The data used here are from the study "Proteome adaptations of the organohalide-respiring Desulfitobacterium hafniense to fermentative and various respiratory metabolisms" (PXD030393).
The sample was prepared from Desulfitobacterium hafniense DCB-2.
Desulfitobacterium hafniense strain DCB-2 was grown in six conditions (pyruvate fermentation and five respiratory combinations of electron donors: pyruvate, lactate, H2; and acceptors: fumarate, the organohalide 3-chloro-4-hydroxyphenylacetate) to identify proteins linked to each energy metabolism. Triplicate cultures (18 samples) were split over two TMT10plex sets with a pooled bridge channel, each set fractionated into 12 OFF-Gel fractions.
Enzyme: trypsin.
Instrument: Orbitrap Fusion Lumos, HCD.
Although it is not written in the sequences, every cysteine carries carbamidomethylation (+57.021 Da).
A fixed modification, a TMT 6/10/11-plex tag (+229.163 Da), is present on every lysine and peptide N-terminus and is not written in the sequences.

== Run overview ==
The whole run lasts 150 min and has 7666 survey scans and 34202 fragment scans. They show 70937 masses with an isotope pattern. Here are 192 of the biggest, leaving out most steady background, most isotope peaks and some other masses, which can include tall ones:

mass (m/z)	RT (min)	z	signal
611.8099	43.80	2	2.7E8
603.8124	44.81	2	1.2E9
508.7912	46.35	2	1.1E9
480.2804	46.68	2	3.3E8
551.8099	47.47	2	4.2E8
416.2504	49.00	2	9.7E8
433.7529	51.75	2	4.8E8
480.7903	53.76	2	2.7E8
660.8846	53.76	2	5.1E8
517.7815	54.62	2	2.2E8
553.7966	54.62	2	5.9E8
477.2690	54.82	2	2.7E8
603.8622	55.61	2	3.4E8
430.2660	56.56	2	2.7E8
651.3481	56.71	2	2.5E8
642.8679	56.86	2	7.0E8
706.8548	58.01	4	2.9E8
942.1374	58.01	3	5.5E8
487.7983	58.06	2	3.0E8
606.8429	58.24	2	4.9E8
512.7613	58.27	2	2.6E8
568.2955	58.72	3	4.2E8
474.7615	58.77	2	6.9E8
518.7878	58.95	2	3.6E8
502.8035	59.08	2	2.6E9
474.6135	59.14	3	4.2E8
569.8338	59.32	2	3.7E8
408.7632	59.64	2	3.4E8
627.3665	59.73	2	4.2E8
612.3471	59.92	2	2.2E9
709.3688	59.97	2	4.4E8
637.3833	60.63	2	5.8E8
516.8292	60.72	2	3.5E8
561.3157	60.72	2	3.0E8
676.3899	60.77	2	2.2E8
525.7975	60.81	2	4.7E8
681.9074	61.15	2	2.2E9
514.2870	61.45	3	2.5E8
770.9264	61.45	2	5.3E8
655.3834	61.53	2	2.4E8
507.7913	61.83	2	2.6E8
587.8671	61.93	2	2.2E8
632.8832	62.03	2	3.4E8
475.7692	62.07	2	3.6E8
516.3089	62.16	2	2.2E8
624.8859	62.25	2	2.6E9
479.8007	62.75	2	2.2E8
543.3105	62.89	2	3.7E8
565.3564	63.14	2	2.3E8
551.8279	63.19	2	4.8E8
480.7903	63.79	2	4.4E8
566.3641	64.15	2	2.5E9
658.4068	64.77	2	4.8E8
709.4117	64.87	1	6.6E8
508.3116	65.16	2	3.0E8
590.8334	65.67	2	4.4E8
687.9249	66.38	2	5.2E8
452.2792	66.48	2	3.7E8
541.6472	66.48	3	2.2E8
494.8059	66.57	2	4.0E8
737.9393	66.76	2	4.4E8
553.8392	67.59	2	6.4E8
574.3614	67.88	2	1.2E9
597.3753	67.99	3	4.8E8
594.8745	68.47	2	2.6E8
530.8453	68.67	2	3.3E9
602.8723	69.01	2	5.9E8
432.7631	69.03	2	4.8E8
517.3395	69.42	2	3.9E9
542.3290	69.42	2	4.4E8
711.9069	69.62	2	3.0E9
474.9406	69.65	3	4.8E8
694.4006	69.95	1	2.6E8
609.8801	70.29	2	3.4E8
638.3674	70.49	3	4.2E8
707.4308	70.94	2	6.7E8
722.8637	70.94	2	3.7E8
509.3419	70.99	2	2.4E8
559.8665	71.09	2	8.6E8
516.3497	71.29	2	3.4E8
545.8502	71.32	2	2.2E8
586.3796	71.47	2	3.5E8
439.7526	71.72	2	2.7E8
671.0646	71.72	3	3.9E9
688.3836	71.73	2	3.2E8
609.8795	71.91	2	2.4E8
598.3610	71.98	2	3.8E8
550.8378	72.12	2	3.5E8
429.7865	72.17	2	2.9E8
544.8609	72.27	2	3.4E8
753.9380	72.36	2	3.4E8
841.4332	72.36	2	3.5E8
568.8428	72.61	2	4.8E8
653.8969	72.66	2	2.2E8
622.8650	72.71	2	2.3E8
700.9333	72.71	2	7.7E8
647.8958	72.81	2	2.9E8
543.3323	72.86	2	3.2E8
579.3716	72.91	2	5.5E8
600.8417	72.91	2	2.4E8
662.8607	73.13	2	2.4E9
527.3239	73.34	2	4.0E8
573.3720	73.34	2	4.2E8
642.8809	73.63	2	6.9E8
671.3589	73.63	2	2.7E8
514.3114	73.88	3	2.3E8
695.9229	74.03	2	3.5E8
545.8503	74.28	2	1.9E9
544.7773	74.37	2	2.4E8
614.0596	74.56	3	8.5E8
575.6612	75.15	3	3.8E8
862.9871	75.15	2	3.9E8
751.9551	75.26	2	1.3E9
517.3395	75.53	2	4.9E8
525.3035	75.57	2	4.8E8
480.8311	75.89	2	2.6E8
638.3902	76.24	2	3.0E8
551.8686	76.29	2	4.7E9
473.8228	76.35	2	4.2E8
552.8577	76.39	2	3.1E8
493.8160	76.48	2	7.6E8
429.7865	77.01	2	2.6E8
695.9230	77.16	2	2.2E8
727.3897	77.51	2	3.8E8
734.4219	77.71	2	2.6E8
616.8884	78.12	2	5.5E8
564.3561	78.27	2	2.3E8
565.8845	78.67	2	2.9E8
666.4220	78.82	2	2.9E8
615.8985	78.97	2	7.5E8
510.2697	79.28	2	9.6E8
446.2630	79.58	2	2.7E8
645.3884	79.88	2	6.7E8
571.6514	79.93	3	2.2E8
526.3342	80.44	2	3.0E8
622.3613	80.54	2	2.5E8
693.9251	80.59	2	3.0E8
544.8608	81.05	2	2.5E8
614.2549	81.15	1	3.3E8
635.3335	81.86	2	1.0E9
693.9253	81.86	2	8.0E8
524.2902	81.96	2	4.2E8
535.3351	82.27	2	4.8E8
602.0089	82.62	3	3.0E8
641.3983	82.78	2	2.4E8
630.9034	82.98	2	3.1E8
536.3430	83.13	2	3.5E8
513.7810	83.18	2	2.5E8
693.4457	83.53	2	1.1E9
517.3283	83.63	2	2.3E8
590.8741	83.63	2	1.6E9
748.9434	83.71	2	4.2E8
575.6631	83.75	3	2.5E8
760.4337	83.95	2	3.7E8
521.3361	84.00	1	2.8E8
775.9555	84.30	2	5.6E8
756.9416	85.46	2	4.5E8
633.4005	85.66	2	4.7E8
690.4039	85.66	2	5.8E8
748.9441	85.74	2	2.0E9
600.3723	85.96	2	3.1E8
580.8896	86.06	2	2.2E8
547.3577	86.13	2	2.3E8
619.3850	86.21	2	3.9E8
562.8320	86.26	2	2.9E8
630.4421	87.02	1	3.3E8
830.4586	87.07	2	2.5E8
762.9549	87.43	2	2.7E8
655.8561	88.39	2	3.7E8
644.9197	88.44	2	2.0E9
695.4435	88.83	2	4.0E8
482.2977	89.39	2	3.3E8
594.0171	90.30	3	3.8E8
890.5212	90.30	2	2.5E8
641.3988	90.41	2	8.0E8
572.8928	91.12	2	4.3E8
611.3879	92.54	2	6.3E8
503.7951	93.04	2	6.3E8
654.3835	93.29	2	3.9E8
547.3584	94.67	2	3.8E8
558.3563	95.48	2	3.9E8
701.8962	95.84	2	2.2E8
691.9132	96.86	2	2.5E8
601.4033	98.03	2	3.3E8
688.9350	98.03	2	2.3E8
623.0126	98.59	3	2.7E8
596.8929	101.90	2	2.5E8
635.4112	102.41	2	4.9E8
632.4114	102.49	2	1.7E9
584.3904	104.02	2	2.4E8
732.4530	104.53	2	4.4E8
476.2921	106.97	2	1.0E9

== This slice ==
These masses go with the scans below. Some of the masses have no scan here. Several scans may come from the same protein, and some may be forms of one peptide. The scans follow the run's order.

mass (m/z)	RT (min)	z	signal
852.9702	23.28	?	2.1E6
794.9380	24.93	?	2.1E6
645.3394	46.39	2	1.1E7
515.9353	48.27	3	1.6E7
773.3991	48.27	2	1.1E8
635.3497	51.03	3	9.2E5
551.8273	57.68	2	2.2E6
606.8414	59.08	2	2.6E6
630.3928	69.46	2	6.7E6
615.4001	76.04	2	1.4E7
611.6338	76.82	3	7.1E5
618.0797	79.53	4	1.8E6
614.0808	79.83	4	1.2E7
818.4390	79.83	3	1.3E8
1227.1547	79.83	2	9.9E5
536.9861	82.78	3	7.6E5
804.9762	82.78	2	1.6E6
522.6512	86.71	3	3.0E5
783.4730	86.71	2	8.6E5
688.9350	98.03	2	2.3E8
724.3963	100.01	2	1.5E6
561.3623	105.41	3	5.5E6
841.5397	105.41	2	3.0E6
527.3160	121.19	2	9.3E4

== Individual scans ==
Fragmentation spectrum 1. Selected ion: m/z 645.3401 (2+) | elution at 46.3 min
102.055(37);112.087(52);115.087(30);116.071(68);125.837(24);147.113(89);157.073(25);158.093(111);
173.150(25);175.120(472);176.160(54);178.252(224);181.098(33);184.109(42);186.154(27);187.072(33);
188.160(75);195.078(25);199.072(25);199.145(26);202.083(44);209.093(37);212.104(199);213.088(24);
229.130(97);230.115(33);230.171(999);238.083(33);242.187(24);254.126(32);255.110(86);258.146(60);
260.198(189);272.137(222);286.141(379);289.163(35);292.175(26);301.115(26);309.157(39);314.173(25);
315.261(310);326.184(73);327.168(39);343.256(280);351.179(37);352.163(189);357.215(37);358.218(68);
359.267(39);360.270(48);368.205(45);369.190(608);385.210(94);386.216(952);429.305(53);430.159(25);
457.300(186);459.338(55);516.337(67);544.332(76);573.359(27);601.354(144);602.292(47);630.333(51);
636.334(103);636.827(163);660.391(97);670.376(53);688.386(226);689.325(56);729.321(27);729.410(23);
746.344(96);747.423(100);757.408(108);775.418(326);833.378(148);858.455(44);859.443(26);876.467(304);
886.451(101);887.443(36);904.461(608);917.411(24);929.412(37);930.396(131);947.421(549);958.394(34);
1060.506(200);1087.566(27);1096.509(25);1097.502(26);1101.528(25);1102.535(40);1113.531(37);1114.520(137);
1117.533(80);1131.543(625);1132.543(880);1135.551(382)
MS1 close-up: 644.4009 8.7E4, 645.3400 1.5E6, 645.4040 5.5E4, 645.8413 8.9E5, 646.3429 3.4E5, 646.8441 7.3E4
Call: INSGSSEPNR (confidence 99%)
Peak annotations: {"imm E": 102.055, "imm R-NH3": 112.087, "y1-NH3": 158.093, "y1": 175.120, "PN-CO internal": 184.109, "NS internal": 202.083, "PN internal": 212.104, "cleaved tag": 230.171, "y2-NH3": 272.137, "y2": 289.163, "a1": 315.261, "b1": 343.256, "y3-H2O": 368.205, "y3-NH3": 369.190, "y3": 386.216, "a2": 429.305, "b2": 457.300, "a3": 516.337, "b3": 544.332, "a4": 573.359, "b4": 601.354, "y5": 602.292, "precursor-H2O(2+)": 636.334, "precursor-NH3(2+)": 636.827, "a5": 660.391, "b5-H2O": 670.376, "b5": 688.386, "y6": 689.325, "y7-NH3": 729.321, "y7": 746.344, "a6": 747.423, "b6-H2O": 757.408, "b6": 775.418, "y8": 833.378, "a7": 876.467, "b7-H2O": 886.451, "b7-NH3": 887.443, "b7": 904.461, "y9-H2O": 929.412, "y9-NH3": 930.396, "y9": 947.421}

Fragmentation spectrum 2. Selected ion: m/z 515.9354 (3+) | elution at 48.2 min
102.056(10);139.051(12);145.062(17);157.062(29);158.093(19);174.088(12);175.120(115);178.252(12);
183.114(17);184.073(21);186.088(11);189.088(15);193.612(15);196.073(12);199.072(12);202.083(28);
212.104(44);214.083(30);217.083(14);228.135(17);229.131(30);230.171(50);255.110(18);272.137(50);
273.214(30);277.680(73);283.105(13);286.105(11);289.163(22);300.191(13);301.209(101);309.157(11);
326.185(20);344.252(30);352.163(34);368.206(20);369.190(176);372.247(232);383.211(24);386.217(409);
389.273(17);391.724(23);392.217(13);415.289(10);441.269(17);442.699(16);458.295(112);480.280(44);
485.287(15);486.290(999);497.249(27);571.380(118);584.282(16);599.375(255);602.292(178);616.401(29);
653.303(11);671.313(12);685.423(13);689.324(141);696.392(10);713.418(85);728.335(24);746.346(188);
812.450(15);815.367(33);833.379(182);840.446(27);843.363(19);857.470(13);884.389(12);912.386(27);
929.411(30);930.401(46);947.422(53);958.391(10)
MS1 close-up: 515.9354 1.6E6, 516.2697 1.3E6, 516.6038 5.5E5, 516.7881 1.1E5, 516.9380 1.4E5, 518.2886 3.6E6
Compared with scan 1, the neutral mass is about 256.12 Da heavier. Recurring here: that scan's y1, y2, y3, y5, y6, y7, y8 and y9. Shifted by that mass: that scan's b1 to 599.375 (b4 here), b2 to 713.418 (b5 here), b4 to 857.470 (b7 here).
Call: AANINSGSSEPNR (confidence 99%)
Peak annotations: {"imm E": 102.056, "SG internal": 145.062, "y1-NH3": 158.093, "NS-CO internal": 174.088, "y1": 175.120, "NS-H2O internal": 184.073, "AN internal": 186.088, "SE-CO internal": 189.088, "y3(2+)": 193.612, "SE-H2O internal": 199.072, "NS internal": 202.083, "PN internal": 212.104, "SE internal": 217.083, "NI internal": 228.135, "cleaved tag": 230.171, "y2-NH3": 272.137, "a1": 273.214, "y2": 289.163, "b1": 301.209, "a2": 344.252, "y3-H2O": 368.206, "y3-NH3": 369.190, "b2": 372.247, "y3": 386.217, "a3": 458.295, "b3": 486.290, "y4-H2O": 497.249, "a4": 571.380, "y5-H2O": 584.282, "b4": 599.375, "y5": 602.292, "y6-H2O": 671.313, "a5": 685.423, "y6": 689.324, "b5-NH3": 696.392, "b5": 713.418, "y7-H2O": 728.335, "y7": 746.346, "y8-H2O": 815.367, "y8": 833.379, "b7-NH3": 840.446, "b7": 857.470, "y9-H2O": 929.411, "y9-NH3": 930.401, "y9": 947.422}

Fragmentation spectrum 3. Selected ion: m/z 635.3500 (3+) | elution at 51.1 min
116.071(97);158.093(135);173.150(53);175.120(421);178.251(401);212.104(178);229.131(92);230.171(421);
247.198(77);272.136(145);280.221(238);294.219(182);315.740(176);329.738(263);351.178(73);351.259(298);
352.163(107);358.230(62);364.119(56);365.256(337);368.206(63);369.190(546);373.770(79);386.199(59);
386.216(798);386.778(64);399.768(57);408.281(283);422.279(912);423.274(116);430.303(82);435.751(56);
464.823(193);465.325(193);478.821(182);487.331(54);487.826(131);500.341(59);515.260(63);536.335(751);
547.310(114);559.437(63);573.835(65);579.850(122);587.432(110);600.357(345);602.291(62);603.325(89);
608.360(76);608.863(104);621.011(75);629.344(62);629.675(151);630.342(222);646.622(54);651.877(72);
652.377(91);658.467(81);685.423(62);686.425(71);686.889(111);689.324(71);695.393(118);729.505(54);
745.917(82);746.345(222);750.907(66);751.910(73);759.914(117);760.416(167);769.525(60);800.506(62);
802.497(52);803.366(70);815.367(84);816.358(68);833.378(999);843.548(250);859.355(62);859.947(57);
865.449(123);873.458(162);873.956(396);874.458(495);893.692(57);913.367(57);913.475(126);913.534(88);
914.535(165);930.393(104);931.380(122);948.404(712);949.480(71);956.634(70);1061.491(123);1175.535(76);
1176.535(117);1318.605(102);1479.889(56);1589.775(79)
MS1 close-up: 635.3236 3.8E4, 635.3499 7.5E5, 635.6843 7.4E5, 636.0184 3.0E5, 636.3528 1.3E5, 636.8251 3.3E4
Compared with scan 2, the neutral mass is about 358.24 Da heavier. The peaks in common include that scan's y1, y3, y5, y6, y7 and y8.
Call: KAANIN(+0.98)SGSSEPNR (confidence 99%)
Peak annotations: {"y1-NH3": 158.093, "y1": 175.120, "PN internal": 212.104, "cleaved tag": 230.171, "y2-NH3": 272.136, "b1(2+)": 294.219, "b2(2+)": 329.738, "b3(2+)": 365.256, "y3-H2O": 368.206, "y3-NH3": 369.190, "y3": 386.216, "b4(2+)": 422.279, "b5(2+)": 478.821, "y4": 515.260, "b6(2+)": 536.335, "a1": 559.437, "b7(2+)": 579.850, "b1": 587.432, "y5": 602.291, "b8(2+)": 608.360, "b8(2+) 13C": 608.863, "precursor-H2O(3+)": 629.344, "precursor-NH3(3+)": 629.675, "b9(2+)": 651.877, "b9(2+) 13C": 652.377, "b2": 658.467, "y6": 689.324, "b10(2+)": 695.393, "b3": 729.505, "y7": 746.345, "b11-H2O(2+)": 750.907, "b11(2+)": 759.914, "b11(2+) 13C": 760.416, "y8-H2O": 815.367, "y8-NH3": 816.358, "y8": 833.378, "b4": 843.548, "y9-H2O": 930.393, "y9-NH3": 931.380, "y9": 948.404, "b5": 956.634, "y10": 1061.491, "y11": 1175.535}

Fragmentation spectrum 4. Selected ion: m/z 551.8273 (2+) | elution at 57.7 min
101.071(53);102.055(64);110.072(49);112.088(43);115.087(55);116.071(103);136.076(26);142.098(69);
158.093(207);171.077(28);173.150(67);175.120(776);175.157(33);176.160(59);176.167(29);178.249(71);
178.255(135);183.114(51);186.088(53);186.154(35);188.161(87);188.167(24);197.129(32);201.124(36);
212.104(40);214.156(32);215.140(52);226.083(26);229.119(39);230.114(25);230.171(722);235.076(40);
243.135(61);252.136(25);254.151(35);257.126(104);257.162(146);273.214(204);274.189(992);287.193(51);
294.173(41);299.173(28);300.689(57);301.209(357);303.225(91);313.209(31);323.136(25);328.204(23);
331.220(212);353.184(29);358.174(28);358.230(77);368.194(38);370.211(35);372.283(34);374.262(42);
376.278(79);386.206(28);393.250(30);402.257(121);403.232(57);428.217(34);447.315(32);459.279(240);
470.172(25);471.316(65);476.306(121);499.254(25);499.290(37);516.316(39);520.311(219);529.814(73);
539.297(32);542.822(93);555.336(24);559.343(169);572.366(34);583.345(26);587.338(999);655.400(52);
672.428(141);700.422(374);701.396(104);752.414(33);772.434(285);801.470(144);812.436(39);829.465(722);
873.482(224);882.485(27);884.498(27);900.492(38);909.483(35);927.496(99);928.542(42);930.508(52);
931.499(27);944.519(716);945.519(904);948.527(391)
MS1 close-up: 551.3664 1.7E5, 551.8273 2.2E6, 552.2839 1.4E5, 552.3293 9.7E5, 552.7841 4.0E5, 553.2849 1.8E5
Call: TAGQIEVR (confidence 99%)
Peak annotations: {"imm Q": 101.071, "imm E": 102.055, "imm R-NH3": 112.088, "y1-NH3": 158.093, "y1": 175.120, "GQ internal": 186.088, "EV-CO internal": 201.124, "IE-CO internal": 215.140, "EV internal": 229.119, "cleaved tag": 230.171, "IE internal": 243.135, "AGQ internal": 257.126, "y2-NH3": 257.162, "y2": 274.189, "GQI internal": 299.173, "a1": 303.225, "b1": 331.220, "AGQI internal": 370.211, "a2": 374.262, "y3-NH3": 386.206, "b2": 402.257, "y3": 403.232, "GQIE internal": 428.217, "b3": 459.279, "y4-NH3": 499.290, "y4": 516.316, "precursor-H2O(2+)": 542.822, "a4": 559.343, "b4": 587.338, "a5": 672.428, "b5": 700.422, "y6": 701.396, "y7": 772.434, "a6": 801.470, "b6-NH3": 812.436, "b6": 829.465, "b7": 928.542}

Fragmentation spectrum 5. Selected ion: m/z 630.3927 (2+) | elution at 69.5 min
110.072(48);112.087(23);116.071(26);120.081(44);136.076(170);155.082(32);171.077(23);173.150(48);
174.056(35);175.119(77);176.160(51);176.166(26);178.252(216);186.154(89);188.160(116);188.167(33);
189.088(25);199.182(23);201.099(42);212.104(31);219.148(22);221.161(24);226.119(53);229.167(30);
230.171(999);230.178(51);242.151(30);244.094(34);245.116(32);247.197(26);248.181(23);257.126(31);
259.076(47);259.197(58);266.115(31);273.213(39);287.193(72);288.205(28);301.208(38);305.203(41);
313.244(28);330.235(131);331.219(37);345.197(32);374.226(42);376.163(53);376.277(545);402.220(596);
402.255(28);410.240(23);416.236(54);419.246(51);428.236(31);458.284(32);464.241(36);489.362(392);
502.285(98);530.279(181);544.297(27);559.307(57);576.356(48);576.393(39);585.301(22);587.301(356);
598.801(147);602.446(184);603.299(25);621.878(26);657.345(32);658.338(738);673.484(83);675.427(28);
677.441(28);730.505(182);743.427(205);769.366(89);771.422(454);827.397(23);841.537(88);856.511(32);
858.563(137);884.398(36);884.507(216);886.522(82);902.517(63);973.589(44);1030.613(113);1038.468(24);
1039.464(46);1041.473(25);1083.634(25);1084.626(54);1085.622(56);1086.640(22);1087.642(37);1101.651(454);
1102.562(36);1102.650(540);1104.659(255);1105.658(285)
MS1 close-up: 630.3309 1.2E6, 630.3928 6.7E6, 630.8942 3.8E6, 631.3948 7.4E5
Call: GDQGAILK (confidence 99%)
Peak annotations: {"cleaved tag": 230.171, "GAI internal": 242.151, "DQ internal": 244.094, "QGA internal": 257.126, "a1": 259.197, "b1": 287.193, "a2": 374.226, "y1": 376.277, "b2": 402.220, "y2": 489.362, "a3": 502.285, "b3": 530.279, "a4": 559.307, "b4": 587.301, "y3": 602.446, "precursor-NH3(2+)": 621.878, "b5": 658.338, "y4": 673.484, "y5": 730.505, "a6": 743.427, "b6": 771.422, "y6-NH3": 841.537, "a7": 856.511, "y6": 858.563, "b7": 884.507, "y7": 973.589}

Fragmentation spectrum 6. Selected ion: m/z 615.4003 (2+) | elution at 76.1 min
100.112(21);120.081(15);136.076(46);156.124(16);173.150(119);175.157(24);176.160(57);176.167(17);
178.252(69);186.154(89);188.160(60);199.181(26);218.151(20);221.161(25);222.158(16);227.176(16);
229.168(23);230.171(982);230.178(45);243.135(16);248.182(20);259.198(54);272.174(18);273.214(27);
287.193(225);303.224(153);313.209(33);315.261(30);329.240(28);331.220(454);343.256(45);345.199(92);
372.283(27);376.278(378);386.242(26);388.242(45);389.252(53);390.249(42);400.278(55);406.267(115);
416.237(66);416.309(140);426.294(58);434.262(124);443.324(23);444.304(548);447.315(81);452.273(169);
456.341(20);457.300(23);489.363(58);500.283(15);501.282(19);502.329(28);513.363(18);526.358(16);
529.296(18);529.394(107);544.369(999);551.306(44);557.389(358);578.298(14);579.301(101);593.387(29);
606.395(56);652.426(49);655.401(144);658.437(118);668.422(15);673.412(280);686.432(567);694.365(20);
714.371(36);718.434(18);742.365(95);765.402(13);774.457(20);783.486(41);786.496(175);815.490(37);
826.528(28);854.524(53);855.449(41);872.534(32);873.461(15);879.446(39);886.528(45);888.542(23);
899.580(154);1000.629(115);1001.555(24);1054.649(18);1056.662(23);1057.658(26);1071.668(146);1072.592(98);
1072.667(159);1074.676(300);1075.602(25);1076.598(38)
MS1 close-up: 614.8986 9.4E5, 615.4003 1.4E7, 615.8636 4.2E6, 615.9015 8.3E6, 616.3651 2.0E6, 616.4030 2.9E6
Call: TLIEPAK (confidence 99%)
Peak annotations: {"LI-CO internal": 199.181, "LI internal": 227.176, "cleaved tag": 230.171, "IE internal": 243.135, "a1": 303.224, "b1": 331.220, "y1": 376.278, "a2": 416.309, "b2-H2O": 426.294, "b2": 444.304, "y2": 447.315, "y3-H2O": 526.358, "a3": 529.394, "y3": 544.369, "b3": 557.389, "precursor-H2O(2+)": 606.395, "y4-H2O": 655.401, "a4": 658.437, "b4-H2O": 668.422, "y4": 673.412, "b4": 686.432, "b5": 783.486, "y5": 786.496, "a6": 826.528, "b6": 854.524, "y6": 899.580}

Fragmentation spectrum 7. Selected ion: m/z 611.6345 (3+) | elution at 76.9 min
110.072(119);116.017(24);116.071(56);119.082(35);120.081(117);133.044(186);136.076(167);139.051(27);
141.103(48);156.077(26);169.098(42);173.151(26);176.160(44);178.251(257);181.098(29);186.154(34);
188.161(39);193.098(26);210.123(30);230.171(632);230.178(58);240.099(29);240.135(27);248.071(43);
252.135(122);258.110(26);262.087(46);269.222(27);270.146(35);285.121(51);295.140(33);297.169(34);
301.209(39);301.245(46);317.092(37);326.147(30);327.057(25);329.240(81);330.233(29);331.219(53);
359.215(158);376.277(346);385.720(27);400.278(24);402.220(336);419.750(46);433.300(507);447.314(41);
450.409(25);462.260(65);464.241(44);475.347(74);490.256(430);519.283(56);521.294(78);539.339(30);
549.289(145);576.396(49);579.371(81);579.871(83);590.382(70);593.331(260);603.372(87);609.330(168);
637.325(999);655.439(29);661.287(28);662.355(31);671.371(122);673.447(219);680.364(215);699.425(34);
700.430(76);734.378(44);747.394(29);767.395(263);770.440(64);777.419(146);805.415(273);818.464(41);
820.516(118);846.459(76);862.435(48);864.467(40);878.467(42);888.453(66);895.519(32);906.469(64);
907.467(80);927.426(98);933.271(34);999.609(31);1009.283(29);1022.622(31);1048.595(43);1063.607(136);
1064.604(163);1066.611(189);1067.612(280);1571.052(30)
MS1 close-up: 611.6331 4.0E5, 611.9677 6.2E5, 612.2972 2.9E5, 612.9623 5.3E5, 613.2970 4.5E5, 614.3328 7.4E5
Call: EMFPATCSSCGK (confidence 99%)
Peak annotations: {"imm F": 120.081, "imm C(cam)": 133.044, "PA-CO internal": 141.103, "PA internal": 169.098, "cleaved tag": 230.171, "CS internal": 248.071, "PAT-H2O internal": 252.135, "TC internal": 262.087, "PAT internal": 270.146, "y3(2+)": 297.169, "a1": 331.219, "b1": 359.215, "y1": 376.277, "y2": 433.300, "a2": 462.260, "b2": 490.256, "y3": 593.331, "a3": 609.330, "b3": 637.325, "y4-H2O": 662.355, "y4": 680.364, "b4": 734.378, "y5": 767.395, "a5": 777.419, "b5": 805.415, "a6": 878.467, "b6-H2O": 888.453, "b6": 906.469, "y6": 927.426}

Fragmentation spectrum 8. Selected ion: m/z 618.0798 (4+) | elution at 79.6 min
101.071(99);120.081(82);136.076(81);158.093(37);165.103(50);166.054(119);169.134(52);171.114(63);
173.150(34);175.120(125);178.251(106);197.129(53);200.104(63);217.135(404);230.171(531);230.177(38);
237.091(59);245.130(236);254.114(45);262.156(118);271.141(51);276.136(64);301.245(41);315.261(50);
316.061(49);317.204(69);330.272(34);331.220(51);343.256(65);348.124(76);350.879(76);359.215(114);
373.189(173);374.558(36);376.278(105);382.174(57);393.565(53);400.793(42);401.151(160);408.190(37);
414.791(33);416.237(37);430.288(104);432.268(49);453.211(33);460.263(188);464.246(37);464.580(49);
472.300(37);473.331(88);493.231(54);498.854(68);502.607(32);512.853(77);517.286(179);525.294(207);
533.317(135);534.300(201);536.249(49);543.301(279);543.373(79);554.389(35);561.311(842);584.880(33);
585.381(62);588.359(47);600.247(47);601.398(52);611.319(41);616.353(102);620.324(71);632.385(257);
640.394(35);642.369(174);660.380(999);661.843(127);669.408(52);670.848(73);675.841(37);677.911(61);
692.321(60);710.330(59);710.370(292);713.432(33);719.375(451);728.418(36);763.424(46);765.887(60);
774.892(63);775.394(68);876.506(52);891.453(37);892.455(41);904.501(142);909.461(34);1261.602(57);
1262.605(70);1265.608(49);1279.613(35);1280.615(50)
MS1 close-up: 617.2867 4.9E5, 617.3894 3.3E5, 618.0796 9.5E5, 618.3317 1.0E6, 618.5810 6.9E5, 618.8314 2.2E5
Call: ETTVPFQPTGDKP(+15.99)VYCR (confidence 70%)
Peak annotations: {"imm Q": 101.071, "imm F": 120.081, "imm Y": 136.076, "y1-NH3": 158.093, "VP-CO internal": 169.134, "y1": 175.120, "VP internal": 197.129, "PF-CO internal": 217.135, "cleaved tag": 230.171, "PF internal": 245.130, "FQ internal": 276.136, "a1": 331.220, "b1": 359.215, "PFQ internal": 373.189, "a2": 432.268, "b2": 460.263, "a3": 533.317, "y6(2+)": 534.300, "b3-H2O": 543.301, "b3": 561.311, "y8-H2O(2+)": 611.319, "y8(2+)": 620.324, "a4": 632.385, "b4-H2O": 642.369, "b4": 660.380, "y9-H2O(2+)": 661.843, "y9(2+)": 670.848, "y5": 710.330, "y10-H2O(2+)": 710.370, "y10(2+)": 719.375, "PTGDK internal": 728.418, "y11-NH3(2+)": 774.892, "y11-NH3(2+) 13C": 775.394, "a6": 876.506, "b6": 904.501}

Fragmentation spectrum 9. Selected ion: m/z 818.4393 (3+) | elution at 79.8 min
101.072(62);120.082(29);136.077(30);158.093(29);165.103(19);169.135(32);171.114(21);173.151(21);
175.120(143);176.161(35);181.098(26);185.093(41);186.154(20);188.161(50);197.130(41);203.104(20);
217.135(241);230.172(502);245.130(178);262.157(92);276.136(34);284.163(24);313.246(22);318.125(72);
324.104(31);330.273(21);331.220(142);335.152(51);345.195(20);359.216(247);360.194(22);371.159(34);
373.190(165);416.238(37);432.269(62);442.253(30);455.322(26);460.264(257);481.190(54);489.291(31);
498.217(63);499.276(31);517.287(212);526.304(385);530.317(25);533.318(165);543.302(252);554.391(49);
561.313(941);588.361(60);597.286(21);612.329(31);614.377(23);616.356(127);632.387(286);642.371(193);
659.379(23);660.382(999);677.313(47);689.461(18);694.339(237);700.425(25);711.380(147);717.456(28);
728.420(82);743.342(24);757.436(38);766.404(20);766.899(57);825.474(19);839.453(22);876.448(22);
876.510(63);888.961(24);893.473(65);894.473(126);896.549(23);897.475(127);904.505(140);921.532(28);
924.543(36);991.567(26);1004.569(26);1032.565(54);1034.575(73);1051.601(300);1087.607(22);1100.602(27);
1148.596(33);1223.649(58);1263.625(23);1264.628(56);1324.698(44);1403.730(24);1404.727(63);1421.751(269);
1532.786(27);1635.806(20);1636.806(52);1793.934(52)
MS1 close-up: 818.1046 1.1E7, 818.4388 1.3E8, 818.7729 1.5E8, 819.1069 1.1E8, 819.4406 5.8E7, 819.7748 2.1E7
Call: ETTVPFQPTGDKPVYCR (confidence 99%)
Peak annotations: {"imm Q": 101.072, "imm F": 120.082, "imm Y": 136.077, "y1-NH3": 158.093, "VP-CO internal": 169.135, "y1": 175.120, "TT-H2O internal": 185.093, "VP internal": 197.130, "TT internal": 203.104, "PF-CO internal": 217.135, "cleaved tag": 230.172, "PF internal": 245.130, "FQ internal": 276.136, "y2-NH3": 318.125, "YC internal": 324.104, "a1": 331.220, "y2": 335.152, "b1": 359.216, "PVY internal": 360.194, "PTGD internal": 371.159, "PFQ internal": 373.190, "a2": 432.269, "b2-H2O": 442.253, "KP internal": 455.322, "b2": 460.264, "y3-NH3": 481.190, "y3": 498.217, "y6(2+)": 526.304, "GDK internal": 530.317, "a3": 533.318, "b3-H2O": 543.302, "KPV internal": 554.391, "b3": 561.313, "y4": 597.286, "y8(2+)": 612.329, "a4": 632.387, "b4-H2O": 642.371, "b4": 660.382, "y5-NH3": 677.313, "y5": 694.339, "y10(2+)": 711.380, "KPVY internal": 717.456, "PTGDK internal": 728.420, "b5": 757.436, "y11-H2O(2+)": 766.404, "y11-NH3(2+)": 766.899, "PTGDKP internal": 825.474, "a6": 876.510, "y13-NH3(2+)": 888.961, "y13(2+)": 897.475, "b6": 904.505, "a7": 1004.569, "b7": 1032.565, "y6-NH3": 1034.575, "y6": 1051.601, "y8": 1223.649, "y9": 1324.698, "y10-H2O": 1403.730, "y10-NH3": 1404.727, "y10": 1421.751, "y11-NH3": 1532.786, "y13": 1793.934}

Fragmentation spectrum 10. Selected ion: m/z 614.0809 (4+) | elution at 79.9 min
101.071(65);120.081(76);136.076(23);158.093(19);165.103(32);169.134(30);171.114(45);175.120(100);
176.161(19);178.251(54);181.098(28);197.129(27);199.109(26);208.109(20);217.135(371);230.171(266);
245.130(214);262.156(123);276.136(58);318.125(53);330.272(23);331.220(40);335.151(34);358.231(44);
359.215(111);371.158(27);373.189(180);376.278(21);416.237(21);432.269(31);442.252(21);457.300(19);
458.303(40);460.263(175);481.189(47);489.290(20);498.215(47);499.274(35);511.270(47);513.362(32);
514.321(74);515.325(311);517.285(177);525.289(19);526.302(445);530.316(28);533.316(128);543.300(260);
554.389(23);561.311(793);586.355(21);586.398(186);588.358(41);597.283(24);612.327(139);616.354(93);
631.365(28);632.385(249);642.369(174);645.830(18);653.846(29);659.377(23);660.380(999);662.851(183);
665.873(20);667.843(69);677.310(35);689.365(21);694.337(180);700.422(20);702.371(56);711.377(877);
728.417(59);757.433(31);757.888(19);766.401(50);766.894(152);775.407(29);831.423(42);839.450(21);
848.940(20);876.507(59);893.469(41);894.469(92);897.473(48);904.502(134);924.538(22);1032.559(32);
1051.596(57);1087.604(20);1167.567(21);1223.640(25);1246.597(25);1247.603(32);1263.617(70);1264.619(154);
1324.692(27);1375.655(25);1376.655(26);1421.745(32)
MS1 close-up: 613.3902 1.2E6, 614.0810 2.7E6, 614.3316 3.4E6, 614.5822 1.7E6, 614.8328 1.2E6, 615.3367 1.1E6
Same neutral mass as scan 9, at another charge and at about the same time. Shared peaks include scan 9's y6, y6(2+), y8, y8(2+), y9, y10, y10(2+) and y13(2+).
Call: ETTVPFQPTGDKPVYCR (confidence 99%)
Peak annotations: {"imm Q": 101.071, "imm F": 120.081, "imm Y": 136.076, "y1-NH3": 158.093, "VP-CO internal": 169.134, "PT-CO internal": 171.114, "y1": 175.120, "PT-H2O internal": 181.098, "VP internal": 197.129, "PT internal": 199.109, "PF-CO internal": 217.135, "cleaved tag": 230.171, "PF internal": 245.130, "FQ internal": 276.136, "y2-NH3": 318.125, "a1": 331.220, "y2": 335.151, "b1": 359.215, "PTGD internal": 371.158, "PFQ internal": 373.189, "a2": 432.269, "b2-H2O": 442.252, "b2": 460.263, "y3-NH3": 481.189, "y3": 498.215, "y6(2+)": 526.302, "GDK internal": 530.316, "a3": 533.316, "b3-H2O": 543.300, "KPV internal": 554.389, "b3": 561.311, "y4": 597.283, "y8(2+)": 612.327, "TGDK internal": 631.365, "a4": 632.385, "b4-H2O": 642.369, "y9-H2O(2+)": 653.846, "b4": 660.380, "y9(2+)": 662.851, "y5-NH3": 677.310, "y5": 694.337, "y10-H2O(2+)": 702.371, "y10(2+)": 711.377, "PTGDK internal": 728.417, "b5": 757.433, "y11-H2O(2+)": 766.401, "y11-NH3(2+)": 766.894, "y11(2+)": 775.407, "y12(2+)": 848.940, "a6": 876.507, "y13(2+)": 897.473, "b6": 904.502, "b7": 1032.559, "y6": 1051.596, "y8": 1223.640, "y9": 1324.692, "y10": 1421.745}

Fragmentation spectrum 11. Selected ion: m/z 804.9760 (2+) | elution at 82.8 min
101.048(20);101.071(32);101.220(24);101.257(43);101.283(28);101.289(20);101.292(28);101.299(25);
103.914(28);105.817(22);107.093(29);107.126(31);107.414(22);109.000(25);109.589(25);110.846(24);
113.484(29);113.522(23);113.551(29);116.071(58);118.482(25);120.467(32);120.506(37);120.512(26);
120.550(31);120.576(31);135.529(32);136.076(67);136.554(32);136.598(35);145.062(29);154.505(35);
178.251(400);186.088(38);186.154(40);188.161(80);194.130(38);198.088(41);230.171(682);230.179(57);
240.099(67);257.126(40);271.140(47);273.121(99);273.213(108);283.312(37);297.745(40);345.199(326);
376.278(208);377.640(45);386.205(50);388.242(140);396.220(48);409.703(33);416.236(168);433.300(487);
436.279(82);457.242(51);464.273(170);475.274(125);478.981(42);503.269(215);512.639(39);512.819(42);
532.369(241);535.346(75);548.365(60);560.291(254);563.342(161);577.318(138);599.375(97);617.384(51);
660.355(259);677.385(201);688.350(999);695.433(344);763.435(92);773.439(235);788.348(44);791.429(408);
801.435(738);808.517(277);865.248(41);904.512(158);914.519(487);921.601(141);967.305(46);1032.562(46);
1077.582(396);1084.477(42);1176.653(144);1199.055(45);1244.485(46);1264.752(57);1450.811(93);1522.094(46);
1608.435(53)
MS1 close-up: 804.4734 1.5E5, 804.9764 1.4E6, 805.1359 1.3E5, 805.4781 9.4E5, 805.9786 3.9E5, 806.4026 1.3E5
Call: DASGQIIYVGK (confidence 99%)
Peak annotations: {"imm Q": 101.071, "imm Y": 136.076, "SG internal": 145.062, "GQ internal": 186.088, "cleaved tag": 230.171, "SGQ internal": 273.121, "b1": 345.199, "y1": 376.278, "SGQI internal": 386.205, "a2": 388.242, "b2": 416.236, "y2": 433.300, "a3": 475.274, "b3": 503.269, "y3": 532.369, "b4": 560.291, "a5": 660.355, "b5": 688.350, "y4": 695.433, "a6": 773.439, "b6": 801.435, "y5": 808.517, "b7": 914.519, "y6": 921.601, "b8": 1077.582, "b9": 1176.653, "y10": 1264.752}

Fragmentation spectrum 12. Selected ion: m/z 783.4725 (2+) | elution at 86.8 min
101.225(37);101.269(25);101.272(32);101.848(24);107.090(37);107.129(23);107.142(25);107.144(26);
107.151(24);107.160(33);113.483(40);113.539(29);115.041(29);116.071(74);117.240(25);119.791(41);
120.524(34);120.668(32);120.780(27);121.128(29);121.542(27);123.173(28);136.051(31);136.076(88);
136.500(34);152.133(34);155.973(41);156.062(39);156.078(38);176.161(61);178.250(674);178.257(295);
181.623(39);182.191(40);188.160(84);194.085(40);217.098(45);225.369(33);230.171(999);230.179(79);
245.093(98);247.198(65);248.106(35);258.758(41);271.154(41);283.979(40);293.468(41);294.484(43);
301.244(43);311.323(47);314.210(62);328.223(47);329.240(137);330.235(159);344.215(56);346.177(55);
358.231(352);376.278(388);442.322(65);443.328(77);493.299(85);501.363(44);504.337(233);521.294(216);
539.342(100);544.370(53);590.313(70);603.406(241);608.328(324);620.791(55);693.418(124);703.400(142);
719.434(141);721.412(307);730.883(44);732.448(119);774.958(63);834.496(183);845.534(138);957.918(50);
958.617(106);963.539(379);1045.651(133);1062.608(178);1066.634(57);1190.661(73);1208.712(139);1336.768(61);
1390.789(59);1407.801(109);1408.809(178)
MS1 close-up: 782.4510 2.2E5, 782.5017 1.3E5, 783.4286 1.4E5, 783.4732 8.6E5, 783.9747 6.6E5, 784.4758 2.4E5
Call: QYSLIEVQK (confidence 99%)
Peak annotations: {"imm Y": 136.076, "cleaved tag": 230.171, "SLI internal": 314.210, "a1": 330.235, "b1": 358.231, "y1": 376.278, "a2": 493.299, "y2": 504.337, "b2": 521.294, "b3-H2O": 590.313, "y3": 603.406, "b3": 608.328, "a4": 693.418, "b4-H2O": 703.400, "b4": 721.412, "y4": 732.448, "precursor-NH3(2+)": 774.958, "b5": 834.496, "y5": 845.534, "y6": 958.617, "b6": 963.539, "y7": 1045.651, "b7": 1062.608, "b8": 1190.661, "y8": 1208.712}

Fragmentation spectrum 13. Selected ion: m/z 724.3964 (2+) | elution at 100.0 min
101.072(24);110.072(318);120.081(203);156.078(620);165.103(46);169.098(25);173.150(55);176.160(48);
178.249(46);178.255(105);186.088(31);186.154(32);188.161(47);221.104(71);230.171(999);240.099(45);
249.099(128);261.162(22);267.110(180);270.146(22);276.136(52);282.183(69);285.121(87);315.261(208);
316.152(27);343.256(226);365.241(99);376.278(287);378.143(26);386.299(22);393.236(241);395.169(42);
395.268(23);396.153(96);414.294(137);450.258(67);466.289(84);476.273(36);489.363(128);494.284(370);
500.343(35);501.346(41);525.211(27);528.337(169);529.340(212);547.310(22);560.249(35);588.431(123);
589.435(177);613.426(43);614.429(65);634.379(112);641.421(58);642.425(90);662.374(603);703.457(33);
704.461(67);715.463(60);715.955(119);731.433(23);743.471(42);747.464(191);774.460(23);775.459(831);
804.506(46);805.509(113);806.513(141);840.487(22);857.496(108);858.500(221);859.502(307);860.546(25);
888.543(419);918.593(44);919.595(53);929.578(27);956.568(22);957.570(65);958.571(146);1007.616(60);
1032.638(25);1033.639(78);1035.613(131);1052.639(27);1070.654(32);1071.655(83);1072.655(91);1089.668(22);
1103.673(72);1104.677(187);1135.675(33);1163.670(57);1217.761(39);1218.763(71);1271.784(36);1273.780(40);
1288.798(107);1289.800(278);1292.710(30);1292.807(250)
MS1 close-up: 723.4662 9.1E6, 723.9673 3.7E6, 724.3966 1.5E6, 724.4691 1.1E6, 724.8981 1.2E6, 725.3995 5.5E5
Call: YTPALLFQEH (confidence 99%)
Peak annotations: {"imm Q": 101.072, "imm H": 110.072, "imm F": 120.081, "y1": 156.078, "cleaved tag": 230.171, "y2-H2O": 267.110, "TPA internal": 270.146, "PAL internal": 282.183, "y2": 285.121, "a1": 365.241, "b1": 393.236, "y3-H2O": 395.169, "PALL internal": 395.268, "y3-NH3": 396.153, "a2": 466.289, "b2-H2O": 476.273, "b2": 494.284, "y4": 560.249, "a4": 634.379, "b4": 662.374, "a5": 747.464, "b5": 775.459, "a6": 860.546, "b6": 888.543, "a7": 1007.616, "b7": 1035.613, "a8": 1135.675, "b8": 1163.670, "b9": 1292.710}

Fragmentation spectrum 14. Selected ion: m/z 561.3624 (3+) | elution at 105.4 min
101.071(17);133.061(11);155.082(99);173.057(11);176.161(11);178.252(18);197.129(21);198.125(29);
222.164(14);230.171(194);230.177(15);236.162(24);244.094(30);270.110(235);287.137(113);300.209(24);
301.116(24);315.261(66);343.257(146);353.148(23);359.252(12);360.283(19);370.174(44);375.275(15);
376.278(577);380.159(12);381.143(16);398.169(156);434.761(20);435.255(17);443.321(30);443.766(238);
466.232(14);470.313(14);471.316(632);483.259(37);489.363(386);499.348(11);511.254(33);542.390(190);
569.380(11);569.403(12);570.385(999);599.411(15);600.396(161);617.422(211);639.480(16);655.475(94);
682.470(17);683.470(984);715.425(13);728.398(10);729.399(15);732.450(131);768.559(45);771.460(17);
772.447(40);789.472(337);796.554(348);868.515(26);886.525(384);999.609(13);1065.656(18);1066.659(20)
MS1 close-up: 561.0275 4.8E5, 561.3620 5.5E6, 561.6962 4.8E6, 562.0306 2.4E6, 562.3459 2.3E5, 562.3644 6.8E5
Call: IQVLLPGDQLK (confidence 99%)
Peak annotations: {"imm Q": 101.071, "PG internal": 155.082, "GD internal": 173.057, "cleaved tag": 230.171, "DQ internal": 244.094, "PGD internal": 270.110, "GDQ internal": 301.116, "a1": 315.261, "b1": 343.257, "y1-NH3": 359.252, "y1": 376.278, "PGDQ internal": 398.169, "y6-H2O(2+)": 434.761, "y6-NH3(2+)": 435.255, "a2": 443.321, "y6(2+)": 443.766, "b2": 471.316, "y2": 489.363, "PGDQL internal": 511.254, "a3": 542.390, "b3": 570.385, "y3-H2O": 599.411, "y3-NH3": 600.396, "y3": 617.422, "a4": 655.475, "b4": 683.470, "y4-NH3": 715.425, "y4": 732.450, "a5": 768.559, "y5-H2O": 771.460, "y5-NH3": 772.447, "y5": 789.472, "b5": 796.554, "y6-H2O": 868.515, "y6": 886.525, "y7": 999.609, "b8": 1065.656, "b8 13C": 1066.659}

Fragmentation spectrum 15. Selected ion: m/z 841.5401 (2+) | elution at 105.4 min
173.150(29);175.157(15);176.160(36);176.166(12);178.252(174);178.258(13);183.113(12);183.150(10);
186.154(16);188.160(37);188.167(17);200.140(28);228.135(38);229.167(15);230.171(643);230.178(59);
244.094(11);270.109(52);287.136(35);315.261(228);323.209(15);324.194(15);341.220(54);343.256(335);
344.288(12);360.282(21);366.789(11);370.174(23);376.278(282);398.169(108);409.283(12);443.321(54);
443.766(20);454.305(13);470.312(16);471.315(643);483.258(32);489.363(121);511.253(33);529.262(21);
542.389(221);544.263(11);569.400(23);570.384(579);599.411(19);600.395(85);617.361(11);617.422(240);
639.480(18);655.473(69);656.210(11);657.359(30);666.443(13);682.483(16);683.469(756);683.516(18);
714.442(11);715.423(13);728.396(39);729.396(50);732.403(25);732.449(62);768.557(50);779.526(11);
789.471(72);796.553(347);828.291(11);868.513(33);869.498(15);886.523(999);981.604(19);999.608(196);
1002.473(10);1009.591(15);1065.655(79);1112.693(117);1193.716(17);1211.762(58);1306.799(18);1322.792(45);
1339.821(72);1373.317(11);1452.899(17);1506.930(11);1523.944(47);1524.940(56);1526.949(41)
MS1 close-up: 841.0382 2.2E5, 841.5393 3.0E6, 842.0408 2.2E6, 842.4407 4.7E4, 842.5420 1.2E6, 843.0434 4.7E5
The same neutral mass as scan 14, in a different charge state and at about the same time. Shared peaks include scan 14's y1, y2, y3, y4, y5, y6, y6(2+) and y7.
Call: IQVLLPGDQLK (confidence 99%)
Peak annotations: {"QV-CO internal": 200.140, "QV internal": 228.135, "cleaved tag": 230.171, "DQ internal": 244.094, "PGD internal": 270.109, "a1": 315.261, "QVL internal": 341.220, "b1": 343.256, "y1": 376.278, "PGDQ internal": 398.169, "a2": 443.321, "y6(2+)": 443.766, "QVLL internal": 454.305, "b2": 471.315, "y2": 489.363, "PGDQL internal": 511.253, "a3": 542.389, "b3": 570.384, "y3-H2O": 599.411, "y3-NH3": 600.395, "y3": 617.422, "a4": 655.473, "b4-NH3": 666.443, "b4": 683.469, "y4-H2O": 714.442, "y4-NH3": 715.423, "y4": 732.449, "a5": 768.557, "b5-NH3": 779.526, "y5": 789.471, "b5": 796.553, "y6-H2O": 868.513, "y6-NH3": 869.498, "y6": 886.523, "y7-H2O": 981.604, "y7": 999.608, "b8": 1065.655, "y8": 1112.693, "b9": 1193.716, "y9": 1211.762, "b10": 1306.799, "y10-NH3": 1322.792, "y10": 1339.821}

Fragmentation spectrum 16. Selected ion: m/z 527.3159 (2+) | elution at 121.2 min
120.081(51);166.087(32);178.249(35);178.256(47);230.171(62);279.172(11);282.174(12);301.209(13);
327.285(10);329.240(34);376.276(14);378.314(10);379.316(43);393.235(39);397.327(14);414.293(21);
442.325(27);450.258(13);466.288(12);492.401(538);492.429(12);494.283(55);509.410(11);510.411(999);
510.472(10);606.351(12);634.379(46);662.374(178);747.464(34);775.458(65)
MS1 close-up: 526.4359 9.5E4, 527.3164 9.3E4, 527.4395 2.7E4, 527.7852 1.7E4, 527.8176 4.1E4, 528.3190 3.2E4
Compared with scan 13, the neutral mass is about 394.16 Da lighter. The peaks in common include that scan's b1, b2, b4 and b5. Shifted by that mass: that scan's y4 to 166.087 (y1 here).
Call: YTPALLF (confidence 98%)
Peak annotations: {"imm F": 120.081, "y1": 166.087, "cleaved tag": 230.171, "y2": 279.172, "b1": 393.235, "a2": 466.288, "b2": 494.283, "a4": 634.379, "b4": 662.374, "a5": 747.464, "b5": 775.458}

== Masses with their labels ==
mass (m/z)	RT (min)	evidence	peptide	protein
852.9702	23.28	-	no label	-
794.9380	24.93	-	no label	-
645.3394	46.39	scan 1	INSGSSEPNR	rplK
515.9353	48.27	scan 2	AANINSGSSEPNR	rplK
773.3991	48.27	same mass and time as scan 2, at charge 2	AANINSGSSEPNR	rplK
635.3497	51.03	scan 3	KAANIN(+0.98)SGSSEPNR	rplK
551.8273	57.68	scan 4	TAGQIEVR	ychF
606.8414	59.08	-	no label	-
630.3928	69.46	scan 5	GDQGAILK	uvrC
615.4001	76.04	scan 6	TLIEPAK	Glycerol operon regulatory protein (B8FVI9)
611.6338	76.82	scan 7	EMFPATCSSCGK	Uncharacterized protein (B8FZX6)
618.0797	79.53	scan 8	ETTVPFQPTGDKP(+15.99)VYCR (uncertain)	Uncharacterized protein (B8FZX6), if the peptide is right
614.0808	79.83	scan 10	ETTVPFQPTGDKPVYCR	Uncharacterized protein (B8FZX6)
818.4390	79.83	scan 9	ETTVPFQPTGDKPVYCR	Uncharacterized protein (B8FZX6)
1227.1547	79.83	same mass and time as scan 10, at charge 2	ETTVPFQPTGDKPVYCR	Uncharacterized protein (B8FZX6)
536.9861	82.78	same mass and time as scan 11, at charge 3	DASGQIIYVGK	uvrC
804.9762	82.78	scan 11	DASGQIIYVGK	uvrC
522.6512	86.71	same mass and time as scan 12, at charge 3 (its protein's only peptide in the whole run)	QYSLIEVQK	PEP-utilising protein mobile region (B8FUH8) (rests on one peptide)
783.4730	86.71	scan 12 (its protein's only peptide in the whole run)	QYSLIEVQK	PEP-utilising protein mobile region (B8FUH8) (rests on one peptide)
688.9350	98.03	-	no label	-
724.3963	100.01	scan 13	YTPALLFQEH	GntR domain protein (B8FPJ0)
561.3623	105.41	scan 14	IQVLLPGDQLK	mcsB
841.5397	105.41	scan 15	IQVLLPGDQLK	mcsB
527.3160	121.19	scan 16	YTPALLF	GntR domain protein (B8FPJ0)

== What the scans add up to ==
- Scans 1, 2 and 3: 3 peptides of Large ribosomal subunit protein uL11 (rplK, B8G1V0). These scans cover residues 81-94 of its 142 residues.
- Scans 5 and 11: 2 peptides of UvrABC system protein C (uvrC, Q24WC0). These scans cover residues 38-48 and 208-215 of its 607 residues.
- Scans 7, 9 and 10: 2 peptides of Uncharacterized protein (Dhaf_1141, B8FZX6). These scans cover residues 62-90 of its 101 residues. Scan 8 may belong here too.
- Scans 13 and 16: 2 peptides of GntR domain protein (Dhaf_3404, B8FPJ0). These scans cover residues 191-200 of its 245 residues.